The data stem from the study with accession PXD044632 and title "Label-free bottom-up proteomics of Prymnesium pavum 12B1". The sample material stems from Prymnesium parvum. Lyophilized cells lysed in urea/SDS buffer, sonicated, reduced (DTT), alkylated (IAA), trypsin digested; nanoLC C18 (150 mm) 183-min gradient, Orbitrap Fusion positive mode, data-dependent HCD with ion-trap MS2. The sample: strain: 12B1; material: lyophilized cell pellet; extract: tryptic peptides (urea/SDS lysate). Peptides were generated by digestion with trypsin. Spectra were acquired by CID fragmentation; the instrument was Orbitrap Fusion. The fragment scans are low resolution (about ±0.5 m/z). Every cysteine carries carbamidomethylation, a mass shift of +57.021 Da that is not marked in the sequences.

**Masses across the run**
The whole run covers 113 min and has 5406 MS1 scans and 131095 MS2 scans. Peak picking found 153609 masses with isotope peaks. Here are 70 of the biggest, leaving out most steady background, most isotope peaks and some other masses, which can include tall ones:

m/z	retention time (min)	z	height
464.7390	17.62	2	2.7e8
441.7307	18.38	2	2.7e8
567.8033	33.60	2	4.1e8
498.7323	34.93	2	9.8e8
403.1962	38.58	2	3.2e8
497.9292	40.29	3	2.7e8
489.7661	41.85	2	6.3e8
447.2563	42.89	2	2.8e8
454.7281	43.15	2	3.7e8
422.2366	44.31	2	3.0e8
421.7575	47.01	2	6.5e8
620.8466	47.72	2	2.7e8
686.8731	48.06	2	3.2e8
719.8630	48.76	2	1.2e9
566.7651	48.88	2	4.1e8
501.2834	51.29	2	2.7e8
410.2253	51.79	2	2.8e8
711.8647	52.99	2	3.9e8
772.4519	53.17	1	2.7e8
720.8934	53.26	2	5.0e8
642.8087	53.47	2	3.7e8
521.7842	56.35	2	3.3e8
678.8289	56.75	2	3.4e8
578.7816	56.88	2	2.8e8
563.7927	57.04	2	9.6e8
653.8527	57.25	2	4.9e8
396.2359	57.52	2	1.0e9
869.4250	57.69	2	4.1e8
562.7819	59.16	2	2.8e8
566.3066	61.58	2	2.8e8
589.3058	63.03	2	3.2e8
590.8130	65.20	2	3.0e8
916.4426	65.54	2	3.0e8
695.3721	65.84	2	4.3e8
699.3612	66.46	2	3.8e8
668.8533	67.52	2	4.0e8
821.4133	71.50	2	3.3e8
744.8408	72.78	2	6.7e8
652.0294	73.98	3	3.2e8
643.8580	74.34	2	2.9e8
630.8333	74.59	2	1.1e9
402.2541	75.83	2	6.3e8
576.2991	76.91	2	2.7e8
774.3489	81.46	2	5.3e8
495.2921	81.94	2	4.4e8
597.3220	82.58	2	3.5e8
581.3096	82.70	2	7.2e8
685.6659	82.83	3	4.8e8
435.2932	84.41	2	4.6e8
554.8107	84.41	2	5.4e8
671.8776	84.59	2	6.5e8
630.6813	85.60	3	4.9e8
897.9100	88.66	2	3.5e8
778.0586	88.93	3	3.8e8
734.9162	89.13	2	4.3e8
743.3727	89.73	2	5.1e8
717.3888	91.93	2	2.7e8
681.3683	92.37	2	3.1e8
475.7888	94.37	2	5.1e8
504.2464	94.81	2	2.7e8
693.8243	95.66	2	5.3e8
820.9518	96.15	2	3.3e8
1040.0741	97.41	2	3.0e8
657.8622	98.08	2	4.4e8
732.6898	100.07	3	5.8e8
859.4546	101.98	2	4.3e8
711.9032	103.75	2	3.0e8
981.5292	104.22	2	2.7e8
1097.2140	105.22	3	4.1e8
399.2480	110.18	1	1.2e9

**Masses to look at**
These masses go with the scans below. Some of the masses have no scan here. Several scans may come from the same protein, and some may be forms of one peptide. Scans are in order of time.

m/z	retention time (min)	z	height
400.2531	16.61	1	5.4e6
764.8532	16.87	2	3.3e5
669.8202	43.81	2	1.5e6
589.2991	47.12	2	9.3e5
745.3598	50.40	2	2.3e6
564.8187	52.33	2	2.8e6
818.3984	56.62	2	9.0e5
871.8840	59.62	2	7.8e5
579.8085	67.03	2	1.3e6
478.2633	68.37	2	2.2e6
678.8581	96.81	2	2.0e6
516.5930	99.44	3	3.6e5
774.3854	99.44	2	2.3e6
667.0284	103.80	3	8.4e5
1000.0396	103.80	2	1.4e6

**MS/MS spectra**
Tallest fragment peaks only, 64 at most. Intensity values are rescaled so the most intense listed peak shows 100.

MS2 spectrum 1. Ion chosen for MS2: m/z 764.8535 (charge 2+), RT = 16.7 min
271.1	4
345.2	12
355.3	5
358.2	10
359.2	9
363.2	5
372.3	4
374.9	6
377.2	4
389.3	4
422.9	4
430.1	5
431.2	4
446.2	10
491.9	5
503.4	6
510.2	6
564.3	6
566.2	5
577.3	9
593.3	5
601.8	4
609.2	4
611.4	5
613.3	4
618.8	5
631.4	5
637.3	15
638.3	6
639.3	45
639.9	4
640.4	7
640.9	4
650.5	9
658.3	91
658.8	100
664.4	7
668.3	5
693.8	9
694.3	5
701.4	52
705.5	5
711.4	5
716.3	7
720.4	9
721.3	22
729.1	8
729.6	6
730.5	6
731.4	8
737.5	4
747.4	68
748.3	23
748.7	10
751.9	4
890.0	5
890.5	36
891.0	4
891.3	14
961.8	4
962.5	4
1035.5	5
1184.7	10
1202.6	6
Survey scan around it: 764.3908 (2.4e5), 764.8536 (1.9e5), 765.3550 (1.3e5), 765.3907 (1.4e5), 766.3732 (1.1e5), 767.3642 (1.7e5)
Peptide call: not identified

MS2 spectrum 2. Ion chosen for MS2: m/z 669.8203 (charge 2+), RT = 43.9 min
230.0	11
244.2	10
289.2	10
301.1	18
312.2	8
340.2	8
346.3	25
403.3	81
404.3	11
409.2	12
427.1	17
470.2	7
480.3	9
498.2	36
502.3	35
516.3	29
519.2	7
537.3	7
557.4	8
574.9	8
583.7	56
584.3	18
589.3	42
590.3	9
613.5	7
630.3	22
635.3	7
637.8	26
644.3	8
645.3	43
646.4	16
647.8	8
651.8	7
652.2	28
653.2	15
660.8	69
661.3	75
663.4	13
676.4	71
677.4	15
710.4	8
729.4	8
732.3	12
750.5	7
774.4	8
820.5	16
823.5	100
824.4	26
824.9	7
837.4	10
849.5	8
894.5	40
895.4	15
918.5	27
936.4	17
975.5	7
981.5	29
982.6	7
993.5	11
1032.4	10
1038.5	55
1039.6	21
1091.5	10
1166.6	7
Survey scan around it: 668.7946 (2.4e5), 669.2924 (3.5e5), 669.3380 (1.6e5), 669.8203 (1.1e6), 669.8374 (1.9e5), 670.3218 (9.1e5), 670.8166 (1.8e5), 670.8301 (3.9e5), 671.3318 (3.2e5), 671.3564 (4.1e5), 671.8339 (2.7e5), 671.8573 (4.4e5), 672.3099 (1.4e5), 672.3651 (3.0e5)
Peptide call: TAGAGSAFSSVGGGGR, probability 99%
Protein: Acyl-CoA dehydrogenase family member 11 (AB1Y20_008134, A0AB34ITW0)
Fragment ions:
230.0	11	b3
244.2	10	?
289.2	10	y3
301.1	18	b4
312.2	8	?
340.2	8	b5-18
346.3	25	y4
403.3	81	y5
404.3	11	y5 iso1
409.2	12	?
427.1	17	?
470.2	7	?
480.3	9	?
498.2	36	b7-18
502.3	35	y6
516.3	29	b7
519.2	7	?
537.3	7	?
557.4	8	?
574.9	8	y14-18^2
583.7	56	y14^2
584.3	18	?
589.3	42	y7
590.3	9	y7 iso1
613.5	7	?
630.3	22	?
635.3	7	a8
637.8	26	?
644.3	8	?
645.3	43	b8-18
646.4	16	b8-18 iso1
647.8	8	?
651.8	7	?
652.2	28	?
653.2	15	?
660.8	69	parent-18^2
661.3	75	?
663.4	13	b8
676.4	71	y8
677.4	15	y8 iso1
710.4	8	?
729.4	8	?
732.3	12	b9-18
750.5	7	b9
774.4	8	?
820.5	16	?
823.5	100	y9
824.4	26	y9 iso1
824.9	7	?
837.4	10	b10
849.5	8	?
894.5	40	y10
895.4	15	y10 iso1
918.5	27	b11-18
936.4	17	b11
975.5	7	b12-18
981.5	29	y11
982.6	7	y11 iso1
993.5	11	b12
1032.4	10	b13-18
1038.5	55	y12
1039.6	21	y12 iso1
1091.5	10	?
1166.6	7	y14

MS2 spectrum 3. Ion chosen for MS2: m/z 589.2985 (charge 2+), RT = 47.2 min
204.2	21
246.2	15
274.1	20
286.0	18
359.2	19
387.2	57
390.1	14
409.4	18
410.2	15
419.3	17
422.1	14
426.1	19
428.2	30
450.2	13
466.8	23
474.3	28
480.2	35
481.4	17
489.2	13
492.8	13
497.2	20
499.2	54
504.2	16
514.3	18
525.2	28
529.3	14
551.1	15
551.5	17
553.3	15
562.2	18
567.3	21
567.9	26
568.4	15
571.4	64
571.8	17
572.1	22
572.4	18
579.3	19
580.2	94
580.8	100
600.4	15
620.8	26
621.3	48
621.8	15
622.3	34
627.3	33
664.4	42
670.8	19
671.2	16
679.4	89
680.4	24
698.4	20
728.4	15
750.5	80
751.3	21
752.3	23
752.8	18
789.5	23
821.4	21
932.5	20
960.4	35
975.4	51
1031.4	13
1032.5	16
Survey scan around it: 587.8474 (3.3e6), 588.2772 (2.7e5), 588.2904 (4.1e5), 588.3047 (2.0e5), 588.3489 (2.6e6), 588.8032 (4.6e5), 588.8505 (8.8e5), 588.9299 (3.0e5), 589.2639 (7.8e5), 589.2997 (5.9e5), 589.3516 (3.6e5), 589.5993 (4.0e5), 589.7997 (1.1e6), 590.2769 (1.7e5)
Peptide call: LGDAAAGAAAYAR, probability 99%
Protein: Uncharacterized protein (AB1Y20_004117, A0AB34J6Y7)
Fragment ions:
204.2	21	?
246.2	15	y2
274.1	20	?
286.0	18	b3
359.2	19	?
387.2	57	?
390.1	14	?
409.4	18	?
410.2	15	?
419.3	17	?
422.1	14	?
426.1	19	?
428.2	30	b5
450.2	13	?
466.8	23	?
474.3	28	?
480.2	35	y4
481.4	17	?
489.2	13	?
492.8	13	?
497.2	20	?
499.2	54	b6
504.2	16	?
514.3	18	?
525.2	28	?
529.3	14	?
551.1	15	?
551.5	17	?
553.3	15	?
562.2	18	?
567.3	21	?
567.9	26	?
568.4	15	?
571.4	64	?
571.8	17	?
572.1	22	?
572.4	18	?
579.3	19	?
580.2	94	parent-18^2
580.8	100	?
600.4	15	?
620.8	26	?
621.3	48	?
621.8	15	?
622.3	34	y6
627.3	33	b8
664.4	42	?
670.8	19	?
671.2	16	?
679.4	89	y7
680.4	24	y7 iso1
698.4	20	b9
728.4	15	?
750.5	80	y8
751.3	21	y8 iso1
752.3	23	?
752.8	18	?
789.5	23	?
821.4	21	y9
932.5	20	b11
960.4	35	?
975.4	51	?
1031.4	13	?
1032.5	16	?

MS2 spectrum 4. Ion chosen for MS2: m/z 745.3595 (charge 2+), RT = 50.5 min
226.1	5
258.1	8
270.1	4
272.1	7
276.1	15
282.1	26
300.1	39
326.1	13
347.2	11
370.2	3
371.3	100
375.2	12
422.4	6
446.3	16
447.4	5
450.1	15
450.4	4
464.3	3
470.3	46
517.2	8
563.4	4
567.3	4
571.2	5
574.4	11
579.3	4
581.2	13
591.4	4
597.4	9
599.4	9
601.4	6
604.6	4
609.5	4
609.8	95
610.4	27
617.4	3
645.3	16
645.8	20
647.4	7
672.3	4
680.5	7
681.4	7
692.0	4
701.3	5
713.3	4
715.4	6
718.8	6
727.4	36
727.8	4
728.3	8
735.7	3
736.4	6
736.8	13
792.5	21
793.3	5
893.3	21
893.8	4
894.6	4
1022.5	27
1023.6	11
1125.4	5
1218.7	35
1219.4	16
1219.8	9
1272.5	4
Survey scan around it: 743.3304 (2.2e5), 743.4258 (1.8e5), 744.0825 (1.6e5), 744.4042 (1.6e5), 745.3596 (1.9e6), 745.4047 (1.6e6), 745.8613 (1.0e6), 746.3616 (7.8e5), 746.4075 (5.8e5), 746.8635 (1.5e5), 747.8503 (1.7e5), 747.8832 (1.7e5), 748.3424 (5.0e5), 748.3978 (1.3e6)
Peptide call: EAAPVETSMQVEAK, probability 99%
Protein: Uncharacterized protein (AB1Y20_022196, A0AB34JHP2)
Fragment ions:
226.1	5	?
258.1	8	?
270.1	4	?
272.1	7	b3
276.1	15	?
282.1	26	?
300.1	39	?
326.1	13	?
347.2	11	y3
370.2	3	?
371.3	100	?
375.2	12	?
422.4	6	?
446.3	16	y4
447.4	5	?
450.1	15	b5-18
450.4	4	?
464.3	3	?
470.3	46	?
517.2	8	?
563.4	4	?
567.3	4	?
571.2	5	?
574.4	11	y5
579.3	4	b6-18
581.2	13	?
591.4	4	?
597.4	9	b6
599.4	9	?
601.4	6	?
604.6	4	?
609.5	4	?
609.8	95	y11^2
610.4	27	?
617.4	3	?
645.3	16	y12^2
645.8	20	?
647.4	7	?
672.3	4	?
680.5	7	b7-18
681.4	7	?
692.0	4	?
701.3	5	?
713.3	4	?
715.4	6	?
718.8	6	?
727.4	36	?
727.8	4	?
728.3	8	?
735.7	3	?
736.4	6	parent-18^2
736.8	13	?
792.5	21	y7
793.3	5	y7 iso1
893.3	21	y8
893.8	4	?
894.6	4	?
1022.5	27	y9
1023.6	11	y9 iso1
1125.4	5	?
1218.7	35	y11
1219.4	16	?
1219.8	9	?
1272.5	4	b12

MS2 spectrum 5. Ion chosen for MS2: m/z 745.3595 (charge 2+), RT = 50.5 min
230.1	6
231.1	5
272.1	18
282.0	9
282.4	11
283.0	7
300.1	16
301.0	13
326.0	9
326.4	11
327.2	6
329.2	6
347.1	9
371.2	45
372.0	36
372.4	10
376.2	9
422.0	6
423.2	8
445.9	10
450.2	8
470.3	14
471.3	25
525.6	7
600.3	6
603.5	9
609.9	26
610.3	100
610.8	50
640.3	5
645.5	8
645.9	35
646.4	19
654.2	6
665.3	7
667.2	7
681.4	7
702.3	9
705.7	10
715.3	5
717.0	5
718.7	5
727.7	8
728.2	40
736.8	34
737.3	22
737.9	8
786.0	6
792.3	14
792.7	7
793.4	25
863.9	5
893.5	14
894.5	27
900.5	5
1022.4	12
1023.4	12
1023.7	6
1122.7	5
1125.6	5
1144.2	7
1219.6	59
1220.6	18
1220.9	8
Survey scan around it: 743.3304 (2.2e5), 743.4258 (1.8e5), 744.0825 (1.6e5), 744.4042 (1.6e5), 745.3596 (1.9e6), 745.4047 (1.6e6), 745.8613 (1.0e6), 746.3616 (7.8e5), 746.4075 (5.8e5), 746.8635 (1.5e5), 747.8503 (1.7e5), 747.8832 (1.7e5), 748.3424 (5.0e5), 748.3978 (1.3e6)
Same precursor as scan 4 and at about the same time. The peaks in common include that scan's b3, y3, y7, y8, y9, y11^2 and y12^2.
Peptide call: EAAPVETSMQVEAK, probability 90%
Protein: Uncharacterized protein (AB1Y20_022196, A0AB34JHP2)
Fragment ions:
230.1	6	?
231.1	5	?
272.1	18	b3
282.0	9	?
282.4	11	?
283.0	7	?
300.1	16	?
301.0	13	?
326.0	9	?
326.4	11	?
327.2	6	?
329.2	6	y3-18
347.1	9	y3
371.2	45	?
372.0	36	?
372.4	10	?
376.2	9	?
422.0	6	?
423.2	8	?
445.9	10	?
450.2	8	b5-18
470.3	14	?
471.3	25	?
525.6	7	?
600.3	6	?
603.5	9	?
609.9	26	?
610.3	100	y11^2
610.8	50	?
640.3	5	?
645.5	8	y12^2
645.9	35	?
646.4	19	?
654.2	6	?
665.3	7	?
667.2	7	?
681.4	7	?
702.3	9	?
705.7	10	?
715.3	5	?
717.0	5	?
718.7	5	?
727.7	8	?
728.2	40	?
736.8	34	?
737.3	22	?
737.9	8	?
786.0	6	?
792.3	14	y7
792.7	7	?
793.4	25	?
863.9	5	?
893.5	14	y8
894.5	27	?
900.5	5	?
1022.4	12	y9
1023.4	12	?
1023.7	6	?
1122.7	5	?
1125.6	5	b11-18
1144.2	7	?
1219.6	59	?
1220.6	18	?
1220.9	8	?

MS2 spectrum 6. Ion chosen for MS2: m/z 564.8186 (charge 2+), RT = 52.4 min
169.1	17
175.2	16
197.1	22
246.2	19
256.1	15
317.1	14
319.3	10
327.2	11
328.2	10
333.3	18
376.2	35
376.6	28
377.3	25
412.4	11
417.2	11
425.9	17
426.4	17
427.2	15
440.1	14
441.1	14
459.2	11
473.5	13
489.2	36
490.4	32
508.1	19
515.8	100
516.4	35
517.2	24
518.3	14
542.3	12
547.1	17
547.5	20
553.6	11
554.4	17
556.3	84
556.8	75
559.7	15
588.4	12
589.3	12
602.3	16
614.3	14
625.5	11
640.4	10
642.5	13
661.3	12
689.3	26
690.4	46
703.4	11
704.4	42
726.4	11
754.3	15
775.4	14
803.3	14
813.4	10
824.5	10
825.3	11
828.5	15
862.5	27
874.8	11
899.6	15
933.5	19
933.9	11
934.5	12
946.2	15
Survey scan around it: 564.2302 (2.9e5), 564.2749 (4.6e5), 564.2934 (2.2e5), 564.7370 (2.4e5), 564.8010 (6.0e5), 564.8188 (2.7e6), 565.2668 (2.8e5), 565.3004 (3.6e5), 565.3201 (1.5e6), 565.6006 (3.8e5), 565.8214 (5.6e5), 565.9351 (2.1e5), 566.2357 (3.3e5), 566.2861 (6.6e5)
Peptide call: VPASATILGSGR, probability 98%
Protein: Acyl-CoA dehydrogenase family member 11 (AB1Y20_008134, A0AB34ITW0)
Fragment ions:
169.1	17	a2
175.2	16	y1
197.1	22	b2
246.2	19	?
256.1	15	?
317.1	14	?
319.3	10	y3
327.2	11	a4
328.2	10	?
333.3	18	?
376.2	35	y4
376.6	28	?
377.3	25	?
412.4	11	?
417.2	11	?
425.9	17	?
426.4	17	b5
427.2	15	?
440.1	14	?
441.1	14	?
459.2	11	?
473.5	13	?
489.2	36	y5
490.4	32	?
508.1	19	?
515.8	100	?
516.4	35	?
517.2	24	?
518.3	14	?
542.3	12	?
547.1	17	?
547.5	20	?
553.6	11	?
554.4	17	?
556.3	84	?
556.8	75	parent-17^2
559.7	15	?
588.4	12	?
589.3	12	?
602.3	16	y6
614.3	14	?
625.5	11	?
640.4	10	b7
642.5	13	?
661.3	12	?
689.3	26	?
690.4	46	?
703.4	11	y7
704.4	42	?
726.4	11	?
754.3	15	?
775.4	14	?
803.3	14	?
813.4	10	?
824.5	10	?
825.3	11	?
828.5	15	?
862.5	27	?
874.8	11	?
899.6	15	?
933.5	19	?
933.9	11	?
934.5	12	?
946.2	15	?

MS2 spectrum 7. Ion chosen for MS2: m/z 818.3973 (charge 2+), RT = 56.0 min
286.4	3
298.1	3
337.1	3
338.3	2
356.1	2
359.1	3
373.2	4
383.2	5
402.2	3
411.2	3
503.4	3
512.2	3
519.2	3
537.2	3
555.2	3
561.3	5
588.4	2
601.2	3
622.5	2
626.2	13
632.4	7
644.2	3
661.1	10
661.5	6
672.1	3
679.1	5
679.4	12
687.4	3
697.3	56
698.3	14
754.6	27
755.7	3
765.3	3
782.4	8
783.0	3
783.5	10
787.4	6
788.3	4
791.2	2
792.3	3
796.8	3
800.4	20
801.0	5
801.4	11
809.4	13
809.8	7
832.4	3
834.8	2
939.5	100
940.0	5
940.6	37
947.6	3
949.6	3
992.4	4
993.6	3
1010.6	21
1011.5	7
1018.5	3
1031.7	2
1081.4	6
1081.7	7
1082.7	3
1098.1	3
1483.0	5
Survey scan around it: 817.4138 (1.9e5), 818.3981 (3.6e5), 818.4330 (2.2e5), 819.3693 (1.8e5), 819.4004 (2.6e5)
Peptide call: GPPSSEAAPPALAEADR, probability 90%
Protein: Uncharacterized protein (AB1Y20_022196, A0AB34JHP2)
Fragment ions:
286.4	3	?
298.1	3	?
337.1	3	?
338.3	2	?
356.1	2	?
359.1	3	?
373.2	4	?
383.2	5	?
402.2	3	?
411.2	3	?
503.4	3	?
512.2	3	?
519.2	3	?
537.2	3	b6-18
555.2	3	b6
561.3	5	y5
588.4	2	?
601.2	3	?
622.5	2	?
626.2	13	b7
632.4	7	?
644.2	3	?
661.1	10	?
661.5	6	?
672.1	3	?
679.1	5	?
679.4	12	b8-18
687.4	3	?
697.3	56	b8
698.3	14	b8 iso1
754.6	27	?
755.7	3	?
765.3	3	?
782.4	8	?
783.0	3	?
783.5	10	?
787.4	6	?
788.3	4	?
791.2	2	?
792.3	3	?
796.8	3	?
800.4	20	?
801.0	5	?
801.4	11	?
809.4	13	parent-18^2
809.8	7	?
832.4	3	?
834.8	2	?
939.5	100	y9
940.0	5	?
940.6	37	?
947.6	3	?
949.6	3	?
992.4	4	?
993.6	3	?
1010.6	21	y10
1011.5	7	y10 iso1
1018.5	3	?
1031.7	2	?
1081.4	6	?
1081.7	7	y11
1082.7	3	y11 iso1
1098.1	3	?
1483.0	5	?

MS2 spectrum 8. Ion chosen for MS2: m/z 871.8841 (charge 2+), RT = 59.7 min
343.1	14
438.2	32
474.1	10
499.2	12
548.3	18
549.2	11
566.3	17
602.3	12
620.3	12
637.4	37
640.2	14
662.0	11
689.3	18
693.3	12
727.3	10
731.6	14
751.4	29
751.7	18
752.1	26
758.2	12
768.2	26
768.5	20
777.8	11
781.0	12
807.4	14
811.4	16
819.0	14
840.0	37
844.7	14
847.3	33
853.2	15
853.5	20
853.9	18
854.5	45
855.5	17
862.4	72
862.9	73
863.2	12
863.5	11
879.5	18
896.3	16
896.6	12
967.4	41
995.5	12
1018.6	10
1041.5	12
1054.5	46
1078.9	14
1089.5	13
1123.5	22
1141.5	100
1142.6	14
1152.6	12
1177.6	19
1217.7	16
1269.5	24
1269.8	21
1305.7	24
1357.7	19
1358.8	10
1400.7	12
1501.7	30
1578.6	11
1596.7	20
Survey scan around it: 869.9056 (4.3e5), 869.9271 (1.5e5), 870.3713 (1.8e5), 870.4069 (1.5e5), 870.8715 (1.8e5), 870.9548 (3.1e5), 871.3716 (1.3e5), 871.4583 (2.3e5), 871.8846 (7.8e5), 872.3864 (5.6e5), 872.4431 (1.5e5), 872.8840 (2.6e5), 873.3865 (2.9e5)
Peptide call: LQTMQSSAQMAQCMK, probability 99%
Protein: Charged multivesicular body protein 2a (AB1Y20_000152, A0AB34K9M7)
Fragment ions:
343.1	14	b3
438.2	32	y3
474.1	10	b4
499.2	12	?
548.3	18	y4-18
549.2	11	?
566.3	17	y4
602.3	12	b5
620.3	12	y5-17
637.4	37	y5
640.2	14	?
662.0	11	?
689.3	18	b6
693.3	12	?
727.3	10	?
731.6	14	?
751.4	29	y13^2 or y6-17
751.7	18	?
752.1	26	?
758.2	12	b7-18
768.2	26	y6
768.5	20	?
777.8	11	?
781.0	12	?
807.4	14	?
811.4	16	?
819.0	14	?
840.0	37	?
844.7	14	?
847.3	33	b8
853.2	15	?
853.5	20	?
853.9	18	?
854.5	45	?
855.5	17	?
862.4	72	?
862.9	73	parent-18^2
863.2	12	?
863.5	11	?
879.5	18	?
896.3	16	y7
896.6	12	?
967.4	41	y8
995.5	12	?
1018.6	10	?
1041.5	12	?
1054.5	46	y9
1078.9	14	?
1089.5	13	b10-17
1123.5	22	y10-18
1141.5	100	y10
1142.6	14	y10 iso1
1152.6	12	?
1177.6	19	b11
1217.7	16	?
1269.5	24	y11
1269.8	21	?
1305.7	24	b12
1357.7	19	?
1358.8	10	?
1400.7	12	y12
1501.7	30	y13
1578.6	11	b14-18
1596.7	20	b14

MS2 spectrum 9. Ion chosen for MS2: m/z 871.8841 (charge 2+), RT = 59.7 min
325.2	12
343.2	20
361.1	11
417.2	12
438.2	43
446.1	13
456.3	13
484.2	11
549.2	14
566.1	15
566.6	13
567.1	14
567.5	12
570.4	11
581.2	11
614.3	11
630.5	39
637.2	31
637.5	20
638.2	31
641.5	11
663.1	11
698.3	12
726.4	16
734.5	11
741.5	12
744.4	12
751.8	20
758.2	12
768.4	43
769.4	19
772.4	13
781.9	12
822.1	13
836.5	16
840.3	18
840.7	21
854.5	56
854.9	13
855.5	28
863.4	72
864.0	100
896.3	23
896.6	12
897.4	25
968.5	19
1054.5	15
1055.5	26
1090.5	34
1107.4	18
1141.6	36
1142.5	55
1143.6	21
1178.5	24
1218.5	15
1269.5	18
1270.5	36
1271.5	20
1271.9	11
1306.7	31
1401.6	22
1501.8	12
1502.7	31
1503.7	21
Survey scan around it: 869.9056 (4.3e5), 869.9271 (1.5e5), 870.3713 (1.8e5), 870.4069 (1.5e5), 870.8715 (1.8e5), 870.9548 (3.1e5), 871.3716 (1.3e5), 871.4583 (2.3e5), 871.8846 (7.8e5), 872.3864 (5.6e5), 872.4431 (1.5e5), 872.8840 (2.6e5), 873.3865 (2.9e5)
The same precursor as scan 8 and at about the same time. The peaks in common include that scan's y4, y5, y6, y7, y9, y10, y11 and y13.
Peptide call: LQTMQSSAQMAQCMK, probability 99%
Protein: Charged multivesicular body protein 2a (AB1Y20_000152, A0AB34K9M7)
Fragment ions:
325.2	12	b3-18
343.2	20	b3
361.1	11	?
417.2	12	?
438.2	43	y3
446.1	13	?
456.3	13	b4-18
484.2	11	y8^2
549.2	14	y4-17
566.1	15	y4
566.6	13	?
567.1	14	?
567.5	12	?
570.4	11	?
581.2	11	?
614.3	11	?
630.5	39	?
637.2	31	y5
637.5	20	?
638.2	31	?
641.5	11	?
663.1	11	?
698.3	12	?
726.4	16	?
734.5	11	?
741.5	12	?
744.4	12	?
751.8	20	?
758.2	12	?
768.4	43	y6
769.4	19	y6 iso1
772.4	13	?
781.9	12	?
822.1	13	?
836.5	16	?
840.3	18	?
840.7	21	?
854.5	56	?
854.9	13	?
855.5	28	?
863.4	72	?
864.0	100	?
896.3	23	y7
896.6	12	?
897.4	25	?
968.5	19	?
1054.5	15	y9
1055.5	26	?
1090.5	34	?
1107.4	18	?
1141.6	36	y10
1142.5	55	?
1143.6	21	?
1178.5	24	?
1218.5	15	?
1269.5	18	y11
1270.5	36	?
1271.5	20	?
1271.9	11	?
1306.7	31	?
1401.6	22	?
1501.8	12	y13
1502.7	31	?
1503.7	21	?

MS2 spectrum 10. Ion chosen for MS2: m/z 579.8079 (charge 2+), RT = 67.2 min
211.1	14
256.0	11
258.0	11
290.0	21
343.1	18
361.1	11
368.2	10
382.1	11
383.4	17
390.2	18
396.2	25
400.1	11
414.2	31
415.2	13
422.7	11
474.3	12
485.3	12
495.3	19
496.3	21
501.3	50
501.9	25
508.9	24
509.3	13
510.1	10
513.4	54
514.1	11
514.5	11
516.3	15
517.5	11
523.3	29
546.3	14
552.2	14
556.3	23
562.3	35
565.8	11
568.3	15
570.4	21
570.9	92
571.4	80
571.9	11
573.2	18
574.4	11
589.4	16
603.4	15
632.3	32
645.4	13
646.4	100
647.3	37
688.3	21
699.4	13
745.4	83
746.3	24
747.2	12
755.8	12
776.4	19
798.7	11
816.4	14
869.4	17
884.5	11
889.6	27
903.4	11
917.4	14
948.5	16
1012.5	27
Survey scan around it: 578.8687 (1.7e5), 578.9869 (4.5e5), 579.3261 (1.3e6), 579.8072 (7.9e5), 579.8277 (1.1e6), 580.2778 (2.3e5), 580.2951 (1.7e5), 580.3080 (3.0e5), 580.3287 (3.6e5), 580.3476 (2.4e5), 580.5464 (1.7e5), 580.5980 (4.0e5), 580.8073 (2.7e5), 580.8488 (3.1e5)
Peptide call: AALSAVGDLADR, probability 99%
Protein: Uncharacterized protein (AB1Y20_004117, A0AB34J6Y7)
Fragment ions:
211.1	14	?
256.0	11	?
258.0	11	?
290.0	21	y2
343.1	18	b4
361.1	11	y3
368.2	10	?
382.1	11	?
383.4	17	?
390.2	18	?
396.2	25	b5-18
400.1	11	?
414.2	31	b5
415.2	13	?
422.7	11	?
474.3	12	y4
485.3	12	?
495.3	19	b6-18
496.3	21	?
501.3	50	?
501.9	25	?
508.9	24	y10^2
509.3	13	?
510.1	10	?
513.4	54	b6
514.1	11	?
514.5	11	?
516.3	15	?
517.5	11	?
523.3	29	?
546.3	14	?
552.2	14	?
556.3	23	?
562.3	35	?
565.8	11	?
568.3	15	?
570.4	21	b7
570.9	92	parent-18^2
571.4	80	?
571.9	11	?
573.2	18	?
574.4	11	?
589.4	16	y5
603.4	15	?
632.3	32	?
645.4	13	?
646.4	100	y6
647.3	37	y6 iso1
688.3	21	?
699.4	13	?
745.4	83	y7
746.3	24	y7 iso1
747.2	12	?
755.8	12	?
776.4	19	?
798.7	11	?
816.4	14	y8
869.4	17	?
884.5	11	?
889.6	27	?
903.4	11	y9
917.4	14	?
948.5	16	?
1012.5	27	?

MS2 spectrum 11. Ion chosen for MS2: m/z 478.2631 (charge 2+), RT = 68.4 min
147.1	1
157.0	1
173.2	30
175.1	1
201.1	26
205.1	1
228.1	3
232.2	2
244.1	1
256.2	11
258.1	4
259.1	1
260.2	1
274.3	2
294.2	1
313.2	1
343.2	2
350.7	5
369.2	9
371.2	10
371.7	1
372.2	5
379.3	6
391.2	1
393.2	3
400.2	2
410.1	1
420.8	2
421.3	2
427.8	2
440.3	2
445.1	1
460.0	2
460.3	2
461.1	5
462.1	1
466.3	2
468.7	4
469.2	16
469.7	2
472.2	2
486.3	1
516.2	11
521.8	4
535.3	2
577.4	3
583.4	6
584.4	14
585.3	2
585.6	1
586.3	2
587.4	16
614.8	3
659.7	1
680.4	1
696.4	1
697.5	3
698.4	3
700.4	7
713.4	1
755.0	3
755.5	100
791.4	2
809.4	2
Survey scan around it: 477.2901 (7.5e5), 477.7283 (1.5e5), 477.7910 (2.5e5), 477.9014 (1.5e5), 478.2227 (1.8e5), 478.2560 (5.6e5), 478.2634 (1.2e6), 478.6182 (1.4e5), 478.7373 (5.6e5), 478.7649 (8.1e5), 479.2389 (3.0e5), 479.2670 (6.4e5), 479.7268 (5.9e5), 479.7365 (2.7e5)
Peptide call: TVGYQFLK, probability 99%
Protein: Actin-related protein 2/3 complex subunit 4 (AB1Y20_009263, A0AB34K3C7)
Fragment ions:
147.1	1	?
157.0	1	?
173.2	30	a2
175.1	1	?
201.1	26	b2
205.1	1	?
228.1	3	?
232.2	2	?
244.1	1	?
256.2	11	?
258.1	4	b3
259.1	1	?
260.2	1	?
274.3	2	?
294.2	1	?
313.2	1	?
343.2	2	?
350.7	5	?
369.2	9	?
371.2	10	?
371.7	1	?
372.2	5	?
379.3	6	?
391.2	1	?
393.2	3	a4
400.2	2	?
410.1	1	?
420.8	2	?
421.3	2	?
427.8	2	?
440.3	2	?
445.1	1	?
460.0	2	?
460.3	2	?
461.1	5	?
462.1	1	?
466.3	2	?
468.7	4	?
469.2	16	parent-18^2
469.7	2	?
472.2	2	?
486.3	1	?
516.2	11	?
521.8	4	?
535.3	2	y4
577.4	3	?
583.4	6	?
584.4	14	?
585.3	2	?
585.6	1	?
586.3	2	?
587.4	16	?
614.8	3	?
659.7	1	?
680.4	1	?
696.4	1	?
697.5	3	?
698.4	3	?
700.4	7	?
713.4	1	?
755.0	3	?
755.5	100	y6
791.4	2	?
809.4	2	b7

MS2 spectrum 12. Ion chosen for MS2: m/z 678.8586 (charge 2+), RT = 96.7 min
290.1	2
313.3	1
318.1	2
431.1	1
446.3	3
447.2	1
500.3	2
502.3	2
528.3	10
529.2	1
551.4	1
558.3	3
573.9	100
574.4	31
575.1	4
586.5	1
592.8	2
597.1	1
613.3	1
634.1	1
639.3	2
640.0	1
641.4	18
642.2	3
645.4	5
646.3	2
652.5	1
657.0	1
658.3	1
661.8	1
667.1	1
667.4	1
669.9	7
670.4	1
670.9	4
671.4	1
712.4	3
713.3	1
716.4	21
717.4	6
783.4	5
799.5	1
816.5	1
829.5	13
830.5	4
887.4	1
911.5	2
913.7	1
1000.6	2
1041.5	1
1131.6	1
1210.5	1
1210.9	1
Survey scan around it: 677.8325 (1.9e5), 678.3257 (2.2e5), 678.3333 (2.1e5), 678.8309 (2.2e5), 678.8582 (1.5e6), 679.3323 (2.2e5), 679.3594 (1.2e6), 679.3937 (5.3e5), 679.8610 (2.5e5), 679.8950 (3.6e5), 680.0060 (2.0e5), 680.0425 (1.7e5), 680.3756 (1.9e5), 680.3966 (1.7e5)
Peptide call: none found

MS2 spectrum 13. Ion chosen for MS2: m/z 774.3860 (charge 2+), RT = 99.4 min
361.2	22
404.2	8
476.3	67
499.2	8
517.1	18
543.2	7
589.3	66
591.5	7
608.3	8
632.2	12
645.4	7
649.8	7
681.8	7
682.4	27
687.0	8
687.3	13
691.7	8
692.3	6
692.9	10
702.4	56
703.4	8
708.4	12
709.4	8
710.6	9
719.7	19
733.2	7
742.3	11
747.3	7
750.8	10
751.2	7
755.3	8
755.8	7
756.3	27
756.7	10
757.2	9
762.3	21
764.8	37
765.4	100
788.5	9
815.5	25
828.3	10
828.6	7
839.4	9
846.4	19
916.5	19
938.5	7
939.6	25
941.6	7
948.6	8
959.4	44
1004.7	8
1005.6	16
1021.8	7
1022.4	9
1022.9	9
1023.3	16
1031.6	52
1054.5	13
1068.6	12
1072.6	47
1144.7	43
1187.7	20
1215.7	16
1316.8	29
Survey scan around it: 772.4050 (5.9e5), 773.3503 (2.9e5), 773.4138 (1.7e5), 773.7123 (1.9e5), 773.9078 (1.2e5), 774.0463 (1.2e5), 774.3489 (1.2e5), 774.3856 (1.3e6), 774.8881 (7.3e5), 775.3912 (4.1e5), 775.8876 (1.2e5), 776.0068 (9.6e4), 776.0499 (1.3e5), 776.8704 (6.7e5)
Peptide call: ACTALDTLLLDGER, probability 99%
Protein: Uncharacterized protein (AB1Y20_022196, A0AB34JHP2)
Fragment ions:
361.2	22	y3
404.2	8	b4
476.3	67	y4
499.2	8	b5-18
517.1	18	b5
543.2	7	?
589.3	66	y5
591.5	7	?
608.3	8	?
632.2	12	b6
645.4	7	?
649.8	7	?
681.8	7	?
682.4	27	?
687.0	8	?
687.3	13	?
691.7	8	?
692.3	6	?
692.9	10	?
702.4	56	y6
703.4	8	y6 iso1
708.4	12	?
709.4	8	?
710.6	9	?
719.7	19	?
733.2	7	?
742.3	11	?
747.3	7	?
750.8	10	?
751.2	7	?
755.3	8	?
755.8	7	?
756.3	27	?
756.7	10	?
757.2	9	?
762.3	21	?
764.8	37	?
765.4	100	parent-18^2
788.5	9	?
815.5	25	y7
828.3	10	?
828.6	7	?
839.4	9	?
846.4	19	b8
916.5	19	y8
938.5	7	?
939.6	25	?
941.6	7	b9-18
948.6	8	?
959.4	44	b9
1004.7	8	?
1005.6	16	?
1021.8	7	?
1022.4	9	?
1022.9	9	?
1023.3	16	?
1031.6	52	y9
1054.5	13	b10-18
1068.6	12	?
1072.6	47	b10
1144.7	43	y10
1187.7	20	b11
1215.7	16	y11
1316.8	29	y12

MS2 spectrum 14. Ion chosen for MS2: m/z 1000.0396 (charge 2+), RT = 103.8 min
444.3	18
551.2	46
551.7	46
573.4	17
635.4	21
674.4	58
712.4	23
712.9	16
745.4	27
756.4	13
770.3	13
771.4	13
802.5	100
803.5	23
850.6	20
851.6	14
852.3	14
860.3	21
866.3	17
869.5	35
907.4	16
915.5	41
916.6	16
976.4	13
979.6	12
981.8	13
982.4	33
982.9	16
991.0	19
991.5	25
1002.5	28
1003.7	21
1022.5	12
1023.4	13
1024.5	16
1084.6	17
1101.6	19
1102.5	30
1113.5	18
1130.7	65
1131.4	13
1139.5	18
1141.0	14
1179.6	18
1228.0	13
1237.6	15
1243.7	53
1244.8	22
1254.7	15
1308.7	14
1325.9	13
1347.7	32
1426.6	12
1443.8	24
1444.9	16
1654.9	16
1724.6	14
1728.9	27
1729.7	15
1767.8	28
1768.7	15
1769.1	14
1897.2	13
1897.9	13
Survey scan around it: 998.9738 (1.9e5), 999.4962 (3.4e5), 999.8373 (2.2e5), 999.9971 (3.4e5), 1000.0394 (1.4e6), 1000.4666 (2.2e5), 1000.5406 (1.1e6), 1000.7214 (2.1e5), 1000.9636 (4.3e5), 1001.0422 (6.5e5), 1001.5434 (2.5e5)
Peptide call: VAEQQSLLQSLGATEVIGR, probability 99%
Protein: Enoyl reductase (ER) domain-containing protein (AB1Y20_015455, A0AB34JYF5)
Fragment ions:
444.3	18	y4
551.2	46	?
551.7	46	?
573.4	17	y5
635.4	21	?
674.4	58	y6
712.4	23	?
712.9	16	?
745.4	27	y7
756.4	13	b7
770.3	13	?
771.4	13	?
802.5	100	y8
803.5	23	y8 iso1
850.6	20	y16^2
851.6	14	?
852.3	14	?
860.3	21	?
866.3	17	?
869.5	35	b8
907.4	16	?
915.5	41	y9
916.6	16	y9 iso1
976.4	13	?
979.6	12	b9-18
981.8	13	?
982.4	33	?
982.9	16	?
991.0	19	parent-18^2
991.5	25	?
1002.5	28	y10
1003.7	21	y10 iso1
1022.5	12	?
1023.4	13	?
1024.5	16	?
1084.6	17	b10
1101.6	19	?
1102.5	30	?
1113.5	18	?
1130.7	65	y11
1131.4	13	?
1139.5	18	?
1141.0	14	?
1179.6	18	b11-18
1228.0	13	?
1237.6	15	b12-17
1243.7	53	y12
1244.8	22	y12 iso1
1254.7	15	b12
1308.7	14	b13-17
1325.9	13	?
1347.7	32	?
1426.6	12	?
1443.8	24	y14
1444.9	16	y14 iso1
1654.9	16	b16
1724.6	14	?
1728.9	27	?
1729.7	15	?
1767.8	28	?
1768.7	15	?
1769.1	14	?
1897.2	13	?
1897.9	13	?

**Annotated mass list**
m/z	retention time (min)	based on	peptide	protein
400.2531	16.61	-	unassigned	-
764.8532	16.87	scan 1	unassigned	-
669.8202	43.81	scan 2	TAGAGSAFSSVGGGGR	Acyl-CoA dehydrogenase family member 11 (A0AB34ITW0)
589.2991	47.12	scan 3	LGDAAAGAAAYAR	Uncharacterized protein (A0AB34J6Y7)
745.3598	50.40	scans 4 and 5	EAAPVETSMQVEAK	Uncharacterized protein (A0AB34JHP2)
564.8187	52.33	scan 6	VPASATILGSGR	Acyl-CoA dehydrogenase family member 11 (A0AB34ITW0)
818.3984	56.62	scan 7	GPPSSEAAPPALAEADR	Uncharacterized protein (A0AB34JHP2)
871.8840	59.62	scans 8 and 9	LQTMQSSAQMAQCMK	Charged multivesicular body protein 2a (A0AB34K9M7)
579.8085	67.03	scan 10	AALSAVGDLADR	Uncharacterized protein (A0AB34J6Y7)
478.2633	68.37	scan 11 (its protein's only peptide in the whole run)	TVGYQFLK	Actin-related protein 2/3 complex subunit 4 (A0AB34K3C7) (rests on one peptide)
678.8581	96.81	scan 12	unassigned	-
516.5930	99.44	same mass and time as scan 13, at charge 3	ACTALDTLLLDGER	Uncharacterized protein (A0AB34JHP2)
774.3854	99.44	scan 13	ACTALDTLLLDGER	Uncharacterized protein (A0AB34JHP2)
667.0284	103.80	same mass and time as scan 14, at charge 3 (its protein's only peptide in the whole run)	VAEQQSLLQSLGATEVIGR	Enoyl reductase (ER) domain-containing protein (A0AB34JYF5) (rests on one peptide)
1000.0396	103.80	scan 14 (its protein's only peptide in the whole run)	VAEQQSLLQSLGATEVIGR	Enoyl reductase (ER) domain-containing protein (A0AB34JYF5) (rests on one peptide)

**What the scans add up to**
- Scans 2 and 6: 2 peptides of Acyl-CoA dehydrogenase family member 11 (AB1Y20_008134, A0AB34ITW0). These scans cover residues 408-423 and 686-697 of its 852 residues.
- Scans 3 and 10: 2 peptides of Uncharacterized protein (AB1Y20_004117, A0AB34J6Y7). These scans cover residues 74-86 and 365-376 of its 521 residues.
- Scans 4, 5, 7 and 13: 3 peptides of Uncharacterized protein (AB1Y20_022196, A0AB34JHP2). These scans cover residues 99-143 of its 322 residues.